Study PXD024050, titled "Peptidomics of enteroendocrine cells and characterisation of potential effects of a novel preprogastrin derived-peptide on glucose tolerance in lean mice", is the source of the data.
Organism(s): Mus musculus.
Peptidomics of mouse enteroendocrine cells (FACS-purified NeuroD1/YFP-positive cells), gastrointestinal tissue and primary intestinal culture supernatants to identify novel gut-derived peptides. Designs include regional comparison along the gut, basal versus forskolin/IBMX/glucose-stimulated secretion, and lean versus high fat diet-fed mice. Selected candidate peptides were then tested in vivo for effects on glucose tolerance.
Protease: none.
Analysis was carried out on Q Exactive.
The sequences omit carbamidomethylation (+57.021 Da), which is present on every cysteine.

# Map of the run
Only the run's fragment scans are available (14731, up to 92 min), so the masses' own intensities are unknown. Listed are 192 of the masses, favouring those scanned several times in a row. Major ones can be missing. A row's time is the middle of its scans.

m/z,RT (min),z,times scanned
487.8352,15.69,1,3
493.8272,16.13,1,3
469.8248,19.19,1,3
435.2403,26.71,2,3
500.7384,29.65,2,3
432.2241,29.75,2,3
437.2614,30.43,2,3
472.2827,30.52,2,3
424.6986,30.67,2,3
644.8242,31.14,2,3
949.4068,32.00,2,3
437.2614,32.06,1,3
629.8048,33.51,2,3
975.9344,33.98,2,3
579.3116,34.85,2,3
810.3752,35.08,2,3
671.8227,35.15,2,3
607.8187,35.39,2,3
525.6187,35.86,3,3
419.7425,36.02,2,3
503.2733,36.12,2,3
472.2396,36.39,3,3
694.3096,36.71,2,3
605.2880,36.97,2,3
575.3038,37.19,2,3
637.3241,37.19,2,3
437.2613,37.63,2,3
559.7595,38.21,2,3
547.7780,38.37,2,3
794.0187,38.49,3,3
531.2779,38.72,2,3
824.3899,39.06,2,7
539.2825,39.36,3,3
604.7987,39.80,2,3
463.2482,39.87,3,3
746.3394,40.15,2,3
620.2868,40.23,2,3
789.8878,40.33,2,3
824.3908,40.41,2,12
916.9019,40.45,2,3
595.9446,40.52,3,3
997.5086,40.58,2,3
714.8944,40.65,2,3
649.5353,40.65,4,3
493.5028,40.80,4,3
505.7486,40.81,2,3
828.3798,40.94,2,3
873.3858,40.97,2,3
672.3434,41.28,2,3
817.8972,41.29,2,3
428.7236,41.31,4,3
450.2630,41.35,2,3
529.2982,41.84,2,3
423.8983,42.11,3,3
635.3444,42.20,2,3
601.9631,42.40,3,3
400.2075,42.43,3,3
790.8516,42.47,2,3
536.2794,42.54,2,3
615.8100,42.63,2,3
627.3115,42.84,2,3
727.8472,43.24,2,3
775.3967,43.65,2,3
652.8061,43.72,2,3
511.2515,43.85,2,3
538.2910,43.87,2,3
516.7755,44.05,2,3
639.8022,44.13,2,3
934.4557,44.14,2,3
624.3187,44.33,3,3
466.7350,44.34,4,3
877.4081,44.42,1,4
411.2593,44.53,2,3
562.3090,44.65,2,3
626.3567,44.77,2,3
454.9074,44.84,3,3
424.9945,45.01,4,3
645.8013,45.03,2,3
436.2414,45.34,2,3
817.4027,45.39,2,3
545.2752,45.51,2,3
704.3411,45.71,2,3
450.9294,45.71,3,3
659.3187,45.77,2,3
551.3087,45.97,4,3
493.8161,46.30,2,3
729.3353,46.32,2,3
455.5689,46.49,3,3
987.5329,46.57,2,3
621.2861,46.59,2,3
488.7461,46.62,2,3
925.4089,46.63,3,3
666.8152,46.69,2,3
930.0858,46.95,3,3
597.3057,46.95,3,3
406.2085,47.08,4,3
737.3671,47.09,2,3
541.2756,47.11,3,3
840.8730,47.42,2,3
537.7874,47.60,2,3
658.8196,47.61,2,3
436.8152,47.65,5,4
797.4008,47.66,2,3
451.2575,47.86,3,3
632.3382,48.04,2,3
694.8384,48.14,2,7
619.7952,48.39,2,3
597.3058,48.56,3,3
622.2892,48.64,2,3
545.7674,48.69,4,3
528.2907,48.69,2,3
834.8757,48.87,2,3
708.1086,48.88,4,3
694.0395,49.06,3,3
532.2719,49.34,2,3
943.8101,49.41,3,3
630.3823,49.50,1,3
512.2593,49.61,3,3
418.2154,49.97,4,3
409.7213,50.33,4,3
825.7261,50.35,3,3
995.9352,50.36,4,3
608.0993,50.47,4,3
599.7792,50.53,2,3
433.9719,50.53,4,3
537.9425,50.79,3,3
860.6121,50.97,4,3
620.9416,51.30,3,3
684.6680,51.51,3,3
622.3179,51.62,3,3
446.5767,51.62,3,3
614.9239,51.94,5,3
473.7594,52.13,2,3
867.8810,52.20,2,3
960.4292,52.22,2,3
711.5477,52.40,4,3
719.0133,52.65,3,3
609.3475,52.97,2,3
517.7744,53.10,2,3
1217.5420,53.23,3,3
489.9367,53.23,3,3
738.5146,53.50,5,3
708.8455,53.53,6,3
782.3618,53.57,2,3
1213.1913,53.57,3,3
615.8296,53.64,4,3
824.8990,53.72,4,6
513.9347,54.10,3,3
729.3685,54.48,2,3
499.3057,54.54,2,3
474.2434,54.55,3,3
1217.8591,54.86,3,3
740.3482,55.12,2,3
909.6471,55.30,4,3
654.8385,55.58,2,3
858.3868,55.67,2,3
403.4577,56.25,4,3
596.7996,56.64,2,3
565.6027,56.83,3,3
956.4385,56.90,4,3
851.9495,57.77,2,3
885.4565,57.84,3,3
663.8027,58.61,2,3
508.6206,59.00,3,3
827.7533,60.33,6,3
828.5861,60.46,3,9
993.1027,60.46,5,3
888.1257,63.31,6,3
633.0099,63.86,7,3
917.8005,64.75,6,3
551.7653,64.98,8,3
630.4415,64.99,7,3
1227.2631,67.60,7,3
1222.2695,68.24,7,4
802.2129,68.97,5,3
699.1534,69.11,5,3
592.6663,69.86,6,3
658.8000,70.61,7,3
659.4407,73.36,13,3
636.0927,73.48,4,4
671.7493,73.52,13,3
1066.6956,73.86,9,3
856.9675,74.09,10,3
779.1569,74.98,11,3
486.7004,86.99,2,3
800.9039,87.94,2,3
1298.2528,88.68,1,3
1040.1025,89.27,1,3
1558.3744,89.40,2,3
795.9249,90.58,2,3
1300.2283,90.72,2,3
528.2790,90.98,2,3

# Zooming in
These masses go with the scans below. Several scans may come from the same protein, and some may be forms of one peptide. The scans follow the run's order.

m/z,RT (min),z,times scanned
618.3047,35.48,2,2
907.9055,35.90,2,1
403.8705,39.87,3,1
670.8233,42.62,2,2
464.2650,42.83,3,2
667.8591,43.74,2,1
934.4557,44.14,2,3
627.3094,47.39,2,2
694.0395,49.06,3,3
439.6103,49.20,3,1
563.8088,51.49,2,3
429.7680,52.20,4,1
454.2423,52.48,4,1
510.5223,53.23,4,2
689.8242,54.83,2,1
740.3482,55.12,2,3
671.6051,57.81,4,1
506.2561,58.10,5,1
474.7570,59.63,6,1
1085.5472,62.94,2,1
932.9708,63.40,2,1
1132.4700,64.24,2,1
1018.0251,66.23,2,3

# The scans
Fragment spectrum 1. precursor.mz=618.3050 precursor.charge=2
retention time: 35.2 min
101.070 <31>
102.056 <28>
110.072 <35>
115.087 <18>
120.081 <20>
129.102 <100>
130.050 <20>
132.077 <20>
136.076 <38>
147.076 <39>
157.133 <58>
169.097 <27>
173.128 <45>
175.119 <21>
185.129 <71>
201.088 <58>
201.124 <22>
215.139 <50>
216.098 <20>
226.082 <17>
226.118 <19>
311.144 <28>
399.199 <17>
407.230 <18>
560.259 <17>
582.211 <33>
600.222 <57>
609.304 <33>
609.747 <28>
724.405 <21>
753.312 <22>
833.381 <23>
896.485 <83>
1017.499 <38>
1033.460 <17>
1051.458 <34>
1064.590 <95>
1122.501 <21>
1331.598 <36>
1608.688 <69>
Sequences that fit:
#1 IAAQVHDGPQEA	0.90
Protein: Polymeric immunoglobulin receptor (Pigr, O70570)
Assigned peaks: 101.070 Q immonium, 102.056 E immonium, 110.072 H immonium, 157.133 a2, 185.129 b2, 201.088 y2-H2O, 609.304 precursor-H2O^2, 753.312 y7, 1017.499 b10, 1033.460 y10-H2O, 1122.501 y11

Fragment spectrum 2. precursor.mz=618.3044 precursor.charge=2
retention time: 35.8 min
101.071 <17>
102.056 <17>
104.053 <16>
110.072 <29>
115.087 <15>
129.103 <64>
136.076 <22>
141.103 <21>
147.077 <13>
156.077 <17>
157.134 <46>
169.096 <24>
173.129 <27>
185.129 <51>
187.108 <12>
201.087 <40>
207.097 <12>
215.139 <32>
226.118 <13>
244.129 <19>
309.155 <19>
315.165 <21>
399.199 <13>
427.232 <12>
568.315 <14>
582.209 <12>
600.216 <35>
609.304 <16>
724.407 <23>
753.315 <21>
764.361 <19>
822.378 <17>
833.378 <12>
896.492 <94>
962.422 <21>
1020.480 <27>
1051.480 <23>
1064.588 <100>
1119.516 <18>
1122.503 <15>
Same precursor as scan 1. The peaks in common include that scan's b2, y7 and y11.
Sequences that fit:
#1 IAAQVHDGPQEA	0.90
Protein: Polymeric immunoglobulin receptor (Pigr, O70570)
Assigned peaks: 101.071 Q immonium, 102.056 E immonium, 110.072 H immonium, 157.134 a2, 185.129 b2, 201.087 y2-H2O, 609.304 precursor-H2O^2, 753.315 y7, 962.422 y9-H2O, 1051.480 y10, 1122.503 y11

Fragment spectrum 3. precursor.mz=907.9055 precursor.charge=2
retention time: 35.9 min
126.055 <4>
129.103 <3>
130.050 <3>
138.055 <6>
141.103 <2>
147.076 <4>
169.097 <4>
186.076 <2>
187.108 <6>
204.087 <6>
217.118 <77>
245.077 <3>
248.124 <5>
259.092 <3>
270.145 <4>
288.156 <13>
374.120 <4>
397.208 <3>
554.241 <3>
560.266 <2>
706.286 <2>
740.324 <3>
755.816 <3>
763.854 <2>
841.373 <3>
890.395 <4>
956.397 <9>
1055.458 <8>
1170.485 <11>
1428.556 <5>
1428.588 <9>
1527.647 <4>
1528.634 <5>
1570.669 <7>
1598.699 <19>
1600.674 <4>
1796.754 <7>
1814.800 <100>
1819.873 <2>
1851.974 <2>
Sequences that fit:
#1 TDREGGPQDVDEEVAPT	0.90
Protein: Tight junction protein ZO-3 (Tjp3, Q9QXY1)
Assigned peaks: 141.103 int. AP-CO, 169.097 int. AP, 217.118 y2, 245.077 int. DE, 259.092 int. EE, 270.145 y3-H2O, 288.156 y3, 374.120 int. DEE, 397.208 int. EVAP, 706.286 b13-NH3^2, 755.816 b14-NH3^2, 841.373 b8, 956.397 b9, 1055.458 b10, 1170.485 b11, 1428.588 b13, 1527.647 b14, 1598.699 b15, 1814.800 precursor

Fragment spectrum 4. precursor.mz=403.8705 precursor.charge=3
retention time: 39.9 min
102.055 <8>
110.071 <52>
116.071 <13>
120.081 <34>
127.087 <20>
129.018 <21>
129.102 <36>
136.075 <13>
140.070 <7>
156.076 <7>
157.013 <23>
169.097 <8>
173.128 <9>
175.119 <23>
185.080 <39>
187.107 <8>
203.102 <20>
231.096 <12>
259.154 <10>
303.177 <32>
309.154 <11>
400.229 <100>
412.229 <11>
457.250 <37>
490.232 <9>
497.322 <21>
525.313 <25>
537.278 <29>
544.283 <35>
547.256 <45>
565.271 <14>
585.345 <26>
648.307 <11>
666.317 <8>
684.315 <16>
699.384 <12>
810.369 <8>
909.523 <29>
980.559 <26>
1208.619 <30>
Sequences that fit:
#1 SSRSFTSGPGAR	0.99
Protein: Keratin, type II cytoskeletal 8 (Krt8, P11679) (or a close relative)
Assigned peaks: 120.081 F immonium, 175.119 y1, 303.177 y3, 400.229 y4, 457.250 y5, 537.278 a5, 544.283 y6, 547.256 b5-H2O, 565.271 b5, 648.307 b6-H2O, 666.317 b6, 810.369 b8

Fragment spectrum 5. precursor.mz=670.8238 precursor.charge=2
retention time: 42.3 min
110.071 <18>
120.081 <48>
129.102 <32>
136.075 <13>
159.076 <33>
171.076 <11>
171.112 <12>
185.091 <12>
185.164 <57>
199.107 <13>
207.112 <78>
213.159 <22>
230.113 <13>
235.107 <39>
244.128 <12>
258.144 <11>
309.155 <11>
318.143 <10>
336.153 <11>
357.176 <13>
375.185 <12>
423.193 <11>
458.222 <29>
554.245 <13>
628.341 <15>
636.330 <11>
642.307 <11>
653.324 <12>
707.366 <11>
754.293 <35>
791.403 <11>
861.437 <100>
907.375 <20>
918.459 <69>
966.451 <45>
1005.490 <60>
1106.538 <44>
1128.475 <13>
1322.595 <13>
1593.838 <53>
Sequences that fit:
#1 SFTSGPGARISSSS	0.90
Protein: Keratin, type II cytoskeletal 8 (Krt8, P11679) (or a close relative)
Assigned peaks: 120.081 F immonium, 207.112 a2, 235.107 b2, 318.143 b3-H2O, 336.153 b3, 375.185 int. ISSS, 636.330 y6, 707.366 y7, 918.459 y10, 1005.490 y11, 1106.538 y12

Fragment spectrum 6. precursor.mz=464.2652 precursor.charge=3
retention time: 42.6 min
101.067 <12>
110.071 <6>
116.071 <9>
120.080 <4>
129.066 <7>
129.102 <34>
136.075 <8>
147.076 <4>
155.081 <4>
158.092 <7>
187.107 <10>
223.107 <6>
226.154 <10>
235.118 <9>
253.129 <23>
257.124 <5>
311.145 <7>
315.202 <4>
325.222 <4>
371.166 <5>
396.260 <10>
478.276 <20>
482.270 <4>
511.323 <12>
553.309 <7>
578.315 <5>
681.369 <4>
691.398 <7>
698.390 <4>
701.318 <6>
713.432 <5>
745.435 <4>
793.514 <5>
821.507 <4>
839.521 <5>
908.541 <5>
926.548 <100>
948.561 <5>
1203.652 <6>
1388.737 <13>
Sequences that fit:
#1 GAQAPKGAQAPVKAP	0.90
Protein: Large ribosomal subunit protein eL29 (Rpl29, P47915)
Assigned peaks: 116.071 y1, 129.066 b2, 187.107 y2, 257.124 b3, 315.202 y3, 396.260 y4-H2O, 511.323 y5, 553.309 b6, 681.369 b8
Likely interfering peptide: NASKQDGPLPKPH (3+), giving 253.129 y2, 478.276 y4, 701.318 b7, 745.435 y7, 1203.652 y11

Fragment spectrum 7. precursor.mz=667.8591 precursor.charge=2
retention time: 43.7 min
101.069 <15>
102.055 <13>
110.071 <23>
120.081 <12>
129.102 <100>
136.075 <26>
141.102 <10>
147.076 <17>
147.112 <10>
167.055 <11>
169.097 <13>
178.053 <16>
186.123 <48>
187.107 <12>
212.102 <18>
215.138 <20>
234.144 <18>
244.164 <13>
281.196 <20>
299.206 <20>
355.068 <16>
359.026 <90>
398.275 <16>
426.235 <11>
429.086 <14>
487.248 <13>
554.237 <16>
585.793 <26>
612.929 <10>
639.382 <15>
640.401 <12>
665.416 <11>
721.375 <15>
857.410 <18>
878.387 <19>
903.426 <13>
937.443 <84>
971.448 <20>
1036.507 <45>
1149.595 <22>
Sequences that fit:
#1 GKLVSESSDVVSK	0.99
Protein: Keratin, type II cytoskeletal 8 (Krt8, P11679) (or a close relative)
Assigned peaks: 102.055 E immonium, 129.102 y1-H2O, 147.112 y1, 169.097 b2-NH3, 186.123 b2, 234.144 y2, 281.196 b3-H2O, 299.206 b3, 398.275 b4, 721.375 y7, 937.443 y9, 1036.507 y10, 1149.595 y11

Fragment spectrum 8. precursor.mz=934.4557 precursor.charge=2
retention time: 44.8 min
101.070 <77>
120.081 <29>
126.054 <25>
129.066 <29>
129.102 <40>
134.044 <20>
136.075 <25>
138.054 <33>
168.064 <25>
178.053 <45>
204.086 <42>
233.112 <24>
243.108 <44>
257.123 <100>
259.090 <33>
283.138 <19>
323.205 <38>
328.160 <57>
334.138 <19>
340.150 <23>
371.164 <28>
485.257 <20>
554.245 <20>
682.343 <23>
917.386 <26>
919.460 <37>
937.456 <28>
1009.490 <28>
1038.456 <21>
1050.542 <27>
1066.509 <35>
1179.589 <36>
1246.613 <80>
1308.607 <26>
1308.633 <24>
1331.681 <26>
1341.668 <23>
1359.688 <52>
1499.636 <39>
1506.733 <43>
Sequences that fit:
#1 GAQAPPKGASGSGPTIEEVD	0.90
Protein: Heat shock 70 kDa protein 1B (Hspa1b, P17879)
Assigned peaks: 101.070 a2, 129.066 b2, 134.044 y1, 233.112 y2, 257.123 b3, 323.205 int. PPK, 328.160 b4, 1009.490 b12, 1066.509 b13, 1246.613 b15-H2O, 1359.688 b16-H2O, 1506.733 b17

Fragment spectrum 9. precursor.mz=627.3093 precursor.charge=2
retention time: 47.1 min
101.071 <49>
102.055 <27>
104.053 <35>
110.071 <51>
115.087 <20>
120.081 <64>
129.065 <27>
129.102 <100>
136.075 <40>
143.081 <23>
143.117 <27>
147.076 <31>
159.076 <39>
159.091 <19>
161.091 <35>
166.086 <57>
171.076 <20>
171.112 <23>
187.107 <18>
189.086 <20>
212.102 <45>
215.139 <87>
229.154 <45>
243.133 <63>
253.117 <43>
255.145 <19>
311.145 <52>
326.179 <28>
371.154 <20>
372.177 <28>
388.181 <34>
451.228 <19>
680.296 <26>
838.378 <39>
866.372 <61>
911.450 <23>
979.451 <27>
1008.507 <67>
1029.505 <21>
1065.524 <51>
Sequences that fit:
#1 TSGPGARISSSSF	0.90
Protein: Keratin, type II cytoskeletal 8 (Krt8, P11679) (or a close relative)
Assigned peaks: 120.081 F immonium, 161.091 a2, 166.086 y1, 171.076 b2-H2O, 189.086 b2, 212.102 int. GPG, 253.117 y2, 911.450 y9, 1008.507 y10, 1065.524 y11

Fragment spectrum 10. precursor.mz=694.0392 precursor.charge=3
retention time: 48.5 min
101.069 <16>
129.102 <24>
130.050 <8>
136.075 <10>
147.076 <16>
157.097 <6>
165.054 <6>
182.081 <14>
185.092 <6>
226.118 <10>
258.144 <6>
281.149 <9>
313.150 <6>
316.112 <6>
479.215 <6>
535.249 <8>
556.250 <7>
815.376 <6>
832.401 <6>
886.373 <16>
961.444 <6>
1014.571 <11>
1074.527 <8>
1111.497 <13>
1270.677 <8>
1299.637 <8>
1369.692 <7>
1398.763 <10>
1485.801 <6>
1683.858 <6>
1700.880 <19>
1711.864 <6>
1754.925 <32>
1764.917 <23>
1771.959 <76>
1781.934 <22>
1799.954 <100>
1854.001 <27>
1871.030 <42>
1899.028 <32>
Sequences that fit: no confident match

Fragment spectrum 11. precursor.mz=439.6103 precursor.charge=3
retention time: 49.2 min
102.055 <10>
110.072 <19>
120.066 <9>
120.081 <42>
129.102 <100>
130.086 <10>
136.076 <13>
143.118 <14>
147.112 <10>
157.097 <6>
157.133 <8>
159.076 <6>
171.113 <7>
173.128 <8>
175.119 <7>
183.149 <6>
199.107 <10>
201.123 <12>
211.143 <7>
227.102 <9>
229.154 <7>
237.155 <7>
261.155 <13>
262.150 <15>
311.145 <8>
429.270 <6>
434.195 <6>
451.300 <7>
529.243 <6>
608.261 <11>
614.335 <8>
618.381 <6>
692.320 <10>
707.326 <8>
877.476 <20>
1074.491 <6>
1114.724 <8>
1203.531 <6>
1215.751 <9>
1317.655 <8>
Sequences that fit:
#1 TTKAVVVKKIET	0.90
Protein: Keratin, type II cytoskeletal 8 (Krt8, P11679) (or a close relative)
Assigned peaks: 102.055 y1-H2O, 120.066 y1, 157.097 b3-H2O^2, 618.381 y5, 1114.724 y10, 1215.751 y11

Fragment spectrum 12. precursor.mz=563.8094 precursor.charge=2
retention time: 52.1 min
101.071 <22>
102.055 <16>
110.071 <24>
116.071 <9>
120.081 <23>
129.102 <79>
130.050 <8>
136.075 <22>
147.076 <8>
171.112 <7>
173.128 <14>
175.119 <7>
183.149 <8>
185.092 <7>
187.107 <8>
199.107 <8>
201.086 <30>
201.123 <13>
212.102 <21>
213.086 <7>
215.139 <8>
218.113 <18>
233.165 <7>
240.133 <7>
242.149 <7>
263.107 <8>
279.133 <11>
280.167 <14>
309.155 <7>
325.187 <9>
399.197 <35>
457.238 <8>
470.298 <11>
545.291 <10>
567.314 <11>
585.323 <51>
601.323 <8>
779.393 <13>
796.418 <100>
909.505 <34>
Sequences that fit:
#1 KLEVDPNIQA	0.90
Protein: Keratin, type II cytoskeletal 8 (Krt8, P11679) (or a close relative)
Assigned peaks: 101.071 Q immonium, 102.055 E immonium, 201.086 y2-NH3, 218.113 y2, 325.187 int. PNI, 470.298 b4, 567.314 b5-H2O, 585.323 b5, 779.393 b7-NH3, 796.418 b7, 909.505 b8

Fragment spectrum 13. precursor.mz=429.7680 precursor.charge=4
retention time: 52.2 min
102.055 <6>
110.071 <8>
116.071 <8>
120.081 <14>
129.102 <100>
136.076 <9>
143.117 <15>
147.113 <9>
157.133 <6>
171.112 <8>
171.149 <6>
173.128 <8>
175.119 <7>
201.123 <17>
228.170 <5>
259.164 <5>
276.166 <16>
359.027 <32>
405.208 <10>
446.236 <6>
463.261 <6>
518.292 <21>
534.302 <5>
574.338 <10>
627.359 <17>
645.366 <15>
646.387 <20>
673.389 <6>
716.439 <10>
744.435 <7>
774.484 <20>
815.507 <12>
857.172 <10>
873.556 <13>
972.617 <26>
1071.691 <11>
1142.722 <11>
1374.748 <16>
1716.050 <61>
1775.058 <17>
Sequences that fit:
#1 SRTTKAVVVKKIETR	0.99
Protein: Keratin, type II cytoskeletal 8 (Krt8, P11679) (or a close relative)
Assigned peaks: 102.055 E immonium, 175.119 y1, 276.166 y2, 405.208 y3, 446.236 b4, 518.292 y4, 627.359 b6-H2O, 645.366 b6, 646.387 y5, 716.439 a7, 744.435 b7, 774.484 y6, 873.556 y7, 972.617 y8, 1071.691 y9, 1142.722 y10, 1716.050 precursor

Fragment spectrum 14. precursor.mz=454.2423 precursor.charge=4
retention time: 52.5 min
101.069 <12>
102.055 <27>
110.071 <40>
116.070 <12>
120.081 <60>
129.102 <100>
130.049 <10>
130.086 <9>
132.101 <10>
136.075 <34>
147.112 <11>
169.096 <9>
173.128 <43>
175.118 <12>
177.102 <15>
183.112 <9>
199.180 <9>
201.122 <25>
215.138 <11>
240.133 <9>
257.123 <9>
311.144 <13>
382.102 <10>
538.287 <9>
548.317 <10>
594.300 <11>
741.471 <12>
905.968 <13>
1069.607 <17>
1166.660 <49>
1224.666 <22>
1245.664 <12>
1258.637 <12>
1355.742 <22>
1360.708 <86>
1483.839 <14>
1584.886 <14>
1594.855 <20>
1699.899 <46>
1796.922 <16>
Sequences that fit:
#1 NSEKNESKRNLELPR	0.90
Protein: LIM domain and actin-binding protein 1 (Lima1, Q9ERG0)
Assigned peaks: 102.055 E immonium, 175.118 y1, 538.287 y13^3, 548.317 y9-NH3^2, 594.300 b10^2, 1224.666 y10-NH3, 1355.742 y11, 1483.839 y12, 1594.855 y13-H2O, 1699.899 y14

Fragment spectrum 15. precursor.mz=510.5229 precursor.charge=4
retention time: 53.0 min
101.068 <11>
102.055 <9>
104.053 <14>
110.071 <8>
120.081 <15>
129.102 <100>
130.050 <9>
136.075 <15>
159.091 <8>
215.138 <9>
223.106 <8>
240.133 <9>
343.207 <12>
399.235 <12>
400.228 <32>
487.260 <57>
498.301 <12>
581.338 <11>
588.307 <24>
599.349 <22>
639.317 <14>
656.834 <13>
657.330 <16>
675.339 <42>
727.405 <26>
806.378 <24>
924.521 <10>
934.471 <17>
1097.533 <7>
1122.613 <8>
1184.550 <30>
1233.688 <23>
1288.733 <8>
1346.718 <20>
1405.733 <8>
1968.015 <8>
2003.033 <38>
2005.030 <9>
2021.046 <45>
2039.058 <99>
Sequences that fit:
#1 (+42.01)-SIRVTQKSYKMSTSGPRA	0.99
Protein: Keratin, type II cytoskeletal 8 (Krt8, P11679) (or a close relative)
Assigned peaks: 102.055 a1, 104.053 M immonium, 130.050 b1, 136.075 Y immonium, 215.138 a2, 343.207 y3, 399.235 b3, 400.228 y4, 487.260 y5, 498.301 b4, 581.338 b5-H2O, 588.307 y6, 599.349 b5, 656.834 y12^2, 657.330 y7-H2O, 675.339 y7, 727.405 b6, 806.378 y8, 924.521 b8-H2O, 934.471 y9, 1097.533 y10, 1233.688 b10, 1346.718 b11-H2O, 2039.058 precursor

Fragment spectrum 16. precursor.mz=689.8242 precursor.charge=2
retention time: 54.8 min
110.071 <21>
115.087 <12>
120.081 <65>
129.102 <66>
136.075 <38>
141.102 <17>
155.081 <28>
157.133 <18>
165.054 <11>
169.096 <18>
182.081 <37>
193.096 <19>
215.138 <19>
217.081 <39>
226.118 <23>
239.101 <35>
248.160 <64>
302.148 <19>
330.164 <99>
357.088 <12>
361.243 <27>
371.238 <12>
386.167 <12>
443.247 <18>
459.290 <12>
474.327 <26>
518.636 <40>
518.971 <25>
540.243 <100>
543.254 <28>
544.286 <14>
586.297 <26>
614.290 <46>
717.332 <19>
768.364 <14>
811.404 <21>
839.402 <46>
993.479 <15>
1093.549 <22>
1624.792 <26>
Sequences that fit:
#1 APPYGQPQPGFGY	0.99
Protein: Clathrin heavy chain 1 (Cltc, Q68FD5)
Assigned peaks: 120.081 F immonium, 136.075 Y immonium, 141.102 a2, 169.096 b2, 182.081 y1, 239.101 y2, 302.148 int. PGF, 386.167 y3, 540.243 y5, 543.254 int. PPYGQ, 586.297 a6, 614.290 b6, 811.404 a8, 839.402 b8, 993.479 b10

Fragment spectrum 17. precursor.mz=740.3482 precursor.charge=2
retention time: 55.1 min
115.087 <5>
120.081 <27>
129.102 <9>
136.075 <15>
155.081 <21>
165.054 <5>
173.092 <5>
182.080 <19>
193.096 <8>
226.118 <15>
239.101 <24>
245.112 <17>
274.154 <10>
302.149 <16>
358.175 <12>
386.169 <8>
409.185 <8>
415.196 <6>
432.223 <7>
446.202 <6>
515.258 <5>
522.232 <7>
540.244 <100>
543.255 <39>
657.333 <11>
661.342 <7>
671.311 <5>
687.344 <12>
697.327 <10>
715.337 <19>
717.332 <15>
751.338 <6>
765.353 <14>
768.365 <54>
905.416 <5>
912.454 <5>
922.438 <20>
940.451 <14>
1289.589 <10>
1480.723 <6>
Compared with scan 16, the neutral mass is about 101.05 Da heavier. Recurring here: that scan's y1, y2, y3 and y5. Shifted by that mass: scan 16's b6 to 715.337 (b7 here), b8 to 940.451 (b9 here).
Sequences that fit:
#1 TAPPYGQPQPGFGY	0.90
Protein: Clathrin heavy chain 1 (Cltc, Q68FD5)
Assigned peaks: 120.081 F immonium, 136.075 Y immonium, 155.081 b2-H2O, 173.092 b2, 182.080 y1, 226.118 int. QP, 239.101 y2, 302.149 int. PGF, 358.175 int. PPY, 386.169 y3, 415.196 int. PPYG, 446.202 int. PYGQ, 540.244 y5, 543.255 int. PPYGQ, 671.311 int. PYGQPQ, 687.344 a7, 697.327 b7-H2O, 715.337 b7, 765.353 y7, 912.454 a9, 922.438 b9-H2O, 940.451 b9

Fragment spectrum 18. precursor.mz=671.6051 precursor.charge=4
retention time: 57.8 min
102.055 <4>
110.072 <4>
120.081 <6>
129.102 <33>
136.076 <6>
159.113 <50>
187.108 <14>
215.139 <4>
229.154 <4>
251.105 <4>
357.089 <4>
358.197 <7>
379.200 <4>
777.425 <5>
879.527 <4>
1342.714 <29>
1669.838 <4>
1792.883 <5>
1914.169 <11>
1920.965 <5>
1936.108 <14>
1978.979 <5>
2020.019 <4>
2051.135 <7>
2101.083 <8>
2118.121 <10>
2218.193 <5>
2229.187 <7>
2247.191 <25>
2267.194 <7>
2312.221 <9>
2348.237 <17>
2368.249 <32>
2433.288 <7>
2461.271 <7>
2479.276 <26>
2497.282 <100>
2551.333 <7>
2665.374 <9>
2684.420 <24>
Sequences that fit:
#1 SVETTDDGTTRRTETTVKKVVKTM	0.90
Protein: Catenin delta-1 (Ctnnd1, P30999)
Assigned peaks: 102.055 E immonium, 159.113 a2, 187.108 b2, 251.105 y2, 379.200 y3, 1936.108 y17, 1978.979 b18, 2051.135 y18, 2267.194 y20, 2368.249 y21, 2433.288 b22, 2479.276 y22-H2O, 2497.282 y22

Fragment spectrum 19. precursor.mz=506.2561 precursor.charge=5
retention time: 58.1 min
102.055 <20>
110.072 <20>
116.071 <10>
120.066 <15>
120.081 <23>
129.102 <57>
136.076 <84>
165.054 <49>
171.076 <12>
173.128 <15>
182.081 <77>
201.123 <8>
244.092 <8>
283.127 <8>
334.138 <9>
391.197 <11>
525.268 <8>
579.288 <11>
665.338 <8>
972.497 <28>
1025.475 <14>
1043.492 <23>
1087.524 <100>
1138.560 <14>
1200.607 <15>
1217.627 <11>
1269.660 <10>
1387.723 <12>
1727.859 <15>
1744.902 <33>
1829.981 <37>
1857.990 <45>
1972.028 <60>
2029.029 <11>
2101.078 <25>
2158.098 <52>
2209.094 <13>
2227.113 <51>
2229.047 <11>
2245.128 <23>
Sequences that fit:
#1 TRRKWEDDLKKNSSINEGSTY	0.99
Protein: Protein phosphatase 1 regulatory subunit 12A (Ppp1r12a, Q9DBR7)
Assigned peaks: 102.055 E immonium, 136.076 Y immonium, 173.128 int. SI-CO, 182.081 y1, 201.123 int. SI, 244.092 int. NE, 283.127 y2, 972.497 b7, 1087.524 b8, 1200.607 b9, 1727.859 b14-NH3, 1744.902 b14, 1829.981 a15, 1857.990 b15, 1972.028 b16, 2101.078 b17, 2158.098 b18, 2227.113 b19-H2O, 2245.128 b19

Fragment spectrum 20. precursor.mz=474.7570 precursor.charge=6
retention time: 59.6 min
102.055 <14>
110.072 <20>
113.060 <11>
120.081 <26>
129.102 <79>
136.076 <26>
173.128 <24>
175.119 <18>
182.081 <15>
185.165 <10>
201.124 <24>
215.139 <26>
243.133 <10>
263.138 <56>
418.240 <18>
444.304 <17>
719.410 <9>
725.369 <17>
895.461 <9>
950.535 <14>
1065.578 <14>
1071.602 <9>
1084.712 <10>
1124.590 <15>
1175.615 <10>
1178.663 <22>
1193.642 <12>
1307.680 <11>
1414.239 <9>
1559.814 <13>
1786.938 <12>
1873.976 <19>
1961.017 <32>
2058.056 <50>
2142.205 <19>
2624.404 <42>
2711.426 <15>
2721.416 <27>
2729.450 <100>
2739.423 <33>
Sequences that fit:
#1 NSEKNESKRNLELPRLSETSIKDR	0.60
Protein: LIM domain and actin-binding protein 1 (Lima1, Q9ERG0), if the peptide is right
Assigned peaks: 102.055 E immonium, 175.119 y1, 418.240 y3, 719.410 y6, 1071.602 y18^2, 2142.205 y18, 2624.404 y22-H2O, 2711.426 y23-H2O, 2729.450 y23

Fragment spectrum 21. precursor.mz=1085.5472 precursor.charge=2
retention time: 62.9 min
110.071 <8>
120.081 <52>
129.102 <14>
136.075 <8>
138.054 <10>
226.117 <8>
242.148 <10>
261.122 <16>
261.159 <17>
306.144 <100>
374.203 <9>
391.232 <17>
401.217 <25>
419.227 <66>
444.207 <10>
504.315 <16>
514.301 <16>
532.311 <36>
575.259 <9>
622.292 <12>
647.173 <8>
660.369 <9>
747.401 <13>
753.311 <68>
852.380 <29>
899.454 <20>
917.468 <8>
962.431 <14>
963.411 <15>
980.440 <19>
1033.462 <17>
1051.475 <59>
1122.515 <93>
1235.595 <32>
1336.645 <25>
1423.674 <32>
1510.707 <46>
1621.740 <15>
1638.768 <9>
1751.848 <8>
Relative to scan 2, this peptide measures about 934.49 Da heavier. The peaks in common include that scan's y7, y10 and y11.
Sequences that fit:
#1 SAFLLQSSTIAAQVHDGPQEA	0.99
Protein: Polymeric immunoglobulin receptor (Pigr, O70570)
Assigned peaks: 110.071 H immonium, 120.081 F immonium, 226.117 int. PQ, 242.148 int. LQ, 261.159 int. FL, 306.144 b3, 391.232 a4, 401.217 b4-H2O, 419.227 b4, 444.207 y4, 504.315 a5, 514.301 b5-H2O, 532.311 b5, 660.369 b6, 747.401 b7, 753.311 y7, 852.380 y8, 917.468 b9-H2O, 962.431 y9-H2O, 963.411 y9-NH3, 980.440 y9, 1033.462 y10-H2O, 1051.475 y10, 1122.515 y11, 1235.595 y12, 1336.645 y13, 1423.674 y14, 1510.707 y15, 1621.740 y16-NH3, 1638.768 y16, 1751.848 y17

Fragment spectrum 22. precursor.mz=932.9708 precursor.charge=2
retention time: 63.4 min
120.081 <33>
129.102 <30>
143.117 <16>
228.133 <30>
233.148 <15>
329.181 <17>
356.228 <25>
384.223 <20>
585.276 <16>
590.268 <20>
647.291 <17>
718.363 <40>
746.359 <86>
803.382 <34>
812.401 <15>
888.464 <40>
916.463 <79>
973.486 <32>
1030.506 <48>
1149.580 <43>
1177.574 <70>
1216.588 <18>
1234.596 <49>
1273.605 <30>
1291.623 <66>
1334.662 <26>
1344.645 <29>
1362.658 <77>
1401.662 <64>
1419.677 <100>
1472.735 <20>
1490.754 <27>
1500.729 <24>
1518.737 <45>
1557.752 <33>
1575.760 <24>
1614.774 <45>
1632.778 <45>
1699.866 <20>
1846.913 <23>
Sequences that fit:
#1 RGSMGTGVGLGGFGGAGVGGIT	0.99
Protein: Keratin, type II cytoskeletal 8 (Krt8, P11679) (or a close relative)
Assigned peaks: 120.081 F immonium, 228.133 int. GLG, 233.148 y2, 329.181 y4-H2O, 590.268 b6, 647.291 b7, 718.363 a8, 746.359 b8, 803.382 b9, 888.464 a10, 916.463 b10, 973.486 b11, 1030.506 b12, 1149.580 a13, 1177.574 b13, 1216.588 b14-H2O, 1234.596 b14, 1273.605 b15-H2O, 1291.623 b15, 1334.662 a16, 1344.645 b16-H2O, 1362.658 b16, 1401.662 b17-H2O, 1419.677 b17, 1490.754 a18, 1500.729 b18-H2O, 1518.737 b18, 1557.752 b19-H2O, 1575.760 b19, 1614.774 b20-H2O, 1632.778 b20

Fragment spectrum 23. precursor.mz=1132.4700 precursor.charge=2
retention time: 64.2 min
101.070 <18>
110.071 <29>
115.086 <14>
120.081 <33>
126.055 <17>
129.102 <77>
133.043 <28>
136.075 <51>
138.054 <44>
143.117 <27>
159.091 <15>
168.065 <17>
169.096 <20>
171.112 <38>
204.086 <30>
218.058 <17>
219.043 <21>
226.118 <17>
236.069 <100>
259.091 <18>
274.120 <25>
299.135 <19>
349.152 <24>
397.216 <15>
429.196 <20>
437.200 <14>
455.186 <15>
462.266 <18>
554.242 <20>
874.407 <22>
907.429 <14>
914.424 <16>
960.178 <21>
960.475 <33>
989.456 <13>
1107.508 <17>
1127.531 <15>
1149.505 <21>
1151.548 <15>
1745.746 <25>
Sequences that fit:
#1 AVEEYSCEFGSMKYYALCG	0.90
Protein: Solute carrier family 25 member 3 (Slc25a3, Q8VEM8)
Assigned peaks: 120.081 F immonium, 133.043 C(cam) immonium, 136.075 Y immonium, 143.117 a2, 171.112 b2, 218.058 y2-H2O, 236.069 y2, 349.152 y3, 429.196 b4, 874.407 y7, 1149.505 y10

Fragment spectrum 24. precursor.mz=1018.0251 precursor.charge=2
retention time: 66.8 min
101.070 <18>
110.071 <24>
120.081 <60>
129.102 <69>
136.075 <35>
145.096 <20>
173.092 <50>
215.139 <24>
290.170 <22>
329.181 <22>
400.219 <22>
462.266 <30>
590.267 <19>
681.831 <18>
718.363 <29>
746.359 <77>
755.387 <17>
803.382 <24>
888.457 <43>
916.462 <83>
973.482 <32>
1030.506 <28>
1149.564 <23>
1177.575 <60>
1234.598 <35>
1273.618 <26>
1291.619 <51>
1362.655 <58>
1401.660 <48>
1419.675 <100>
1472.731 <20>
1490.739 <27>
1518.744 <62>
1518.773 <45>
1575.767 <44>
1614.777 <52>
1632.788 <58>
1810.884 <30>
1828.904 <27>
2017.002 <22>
Compared with scan 22, this peptide measures about 170.11 Da heavier. Recurring here: that scan's b13, b14, b15, b16, b17, b18, b19 and b20.
Sequences that fit:
#1 RGSMGTGVGLGGFGGAGVGGITAV	0.99
Protein: Keratin, type II cytoskeletal 8 (Krt8, P11679) (or a close relative)
Assigned peaks: 120.081 F immonium, 145.096 int. TA-CO, 173.092 int. TA, 215.139 int. IT, 290.170 y3, 329.181 int. GGIT, 590.267 b6, 681.831 b16^2, 718.363 a8, 746.359 b8, 803.382 b9, 916.462 b10, 973.482 b11, 1030.506 b12, 1177.575 b13, 1234.598 b14, 1273.618 b15-H2O, 1291.619 b15, 1362.655 b16, 1401.660 b17-H2O, 1419.675 b17, 1490.739 a18, 1518.744 b18, 1575.767 b19, 1614.777 b20-H2O, 1632.788 b20, 1828.904 b22-H2O

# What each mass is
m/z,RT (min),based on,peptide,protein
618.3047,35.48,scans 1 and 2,IAAQVHDGPQEA,Pigr
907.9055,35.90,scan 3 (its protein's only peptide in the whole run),TDREGGPQDVDEEVAPT,Tjp3 (rests on one peptide)
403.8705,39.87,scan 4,SSRSFTSGPGAR,Krt8 (or a close relative)
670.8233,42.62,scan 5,SFTSGPGARISSSS,Krt8 (or a close relative)
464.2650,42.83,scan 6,GAQAPKGAQAPVKAP,Rpl29
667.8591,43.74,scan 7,GKLVSESSDVVSK,Krt8 (or a close relative)
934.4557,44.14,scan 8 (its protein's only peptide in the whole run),GAQAPPKGASGSGPTIEEVD,Hspa1b (rests on one peptide)
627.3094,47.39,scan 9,TSGPGARISSSSF,Krt8 (or a close relative)
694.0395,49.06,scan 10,unknown,-
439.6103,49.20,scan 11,TTKAVVVKKIET,Krt8 (or a close relative)
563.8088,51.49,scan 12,KLEVDPNIQA,Krt8 (or a close relative)
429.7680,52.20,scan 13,SRTTKAVVVKKIETR,Krt8 (or a close relative)
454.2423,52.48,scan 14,NSEKNESKRNLELPR,Lima1
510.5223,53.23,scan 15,(+42.01)-SIRVTQKSYKMSTSGPRA,Krt8 (or a close relative)
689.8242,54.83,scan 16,APPYGQPQPGFGY,Cltc
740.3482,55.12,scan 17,TAPPYGQPQPGFGY,Cltc
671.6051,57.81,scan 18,SVETTDDGTTRRTETTVKKVVKTM,Ctnnd1
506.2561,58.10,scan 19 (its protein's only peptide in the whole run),TRRKWEDDLKKNSSINEGSTY,Ppp1r12a (rests on one peptide)
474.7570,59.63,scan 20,NSEKNESKRNLELPRLSETSIKDR (uncertain),"Lima1, if the peptide is right"
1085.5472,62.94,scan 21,SAFLLQSSTIAAQVHDGPQEA,Pigr
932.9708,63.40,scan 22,RGSMGTGVGLGGFGGAGVGGIT,Krt8 (or a close relative)
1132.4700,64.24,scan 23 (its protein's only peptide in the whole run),AVEEYSCEFGSMKYYALCG,Slc25a3 (rests on one peptide)
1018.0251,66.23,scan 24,RGSMGTGVGLGGFGGAGVGGITAV,Krt8 (or a close relative)

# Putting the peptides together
- Scans 1, 2 and 21: 2 peptides of Polymeric immunoglobulin receptor (Pigr, O70570). These scans cover residues 751-771 of its 771 residues.
- Scans 4, 5, 7, 9, 11, 12, 13, 15, 22 and 24: 10 peptides of Keratin, type II cytoskeletal 8 (Krt8, P11679). These scans cover residues 2-19, 21-38, 49-72, 83-92, 462-476 and 478-490 of its 490 residues.
- Scans 16 and 17: 2 peptides of Clathrin heavy chain 1 (Cltc, Q68FD5). These scans cover residues 1660-1673 of its 1675 residues.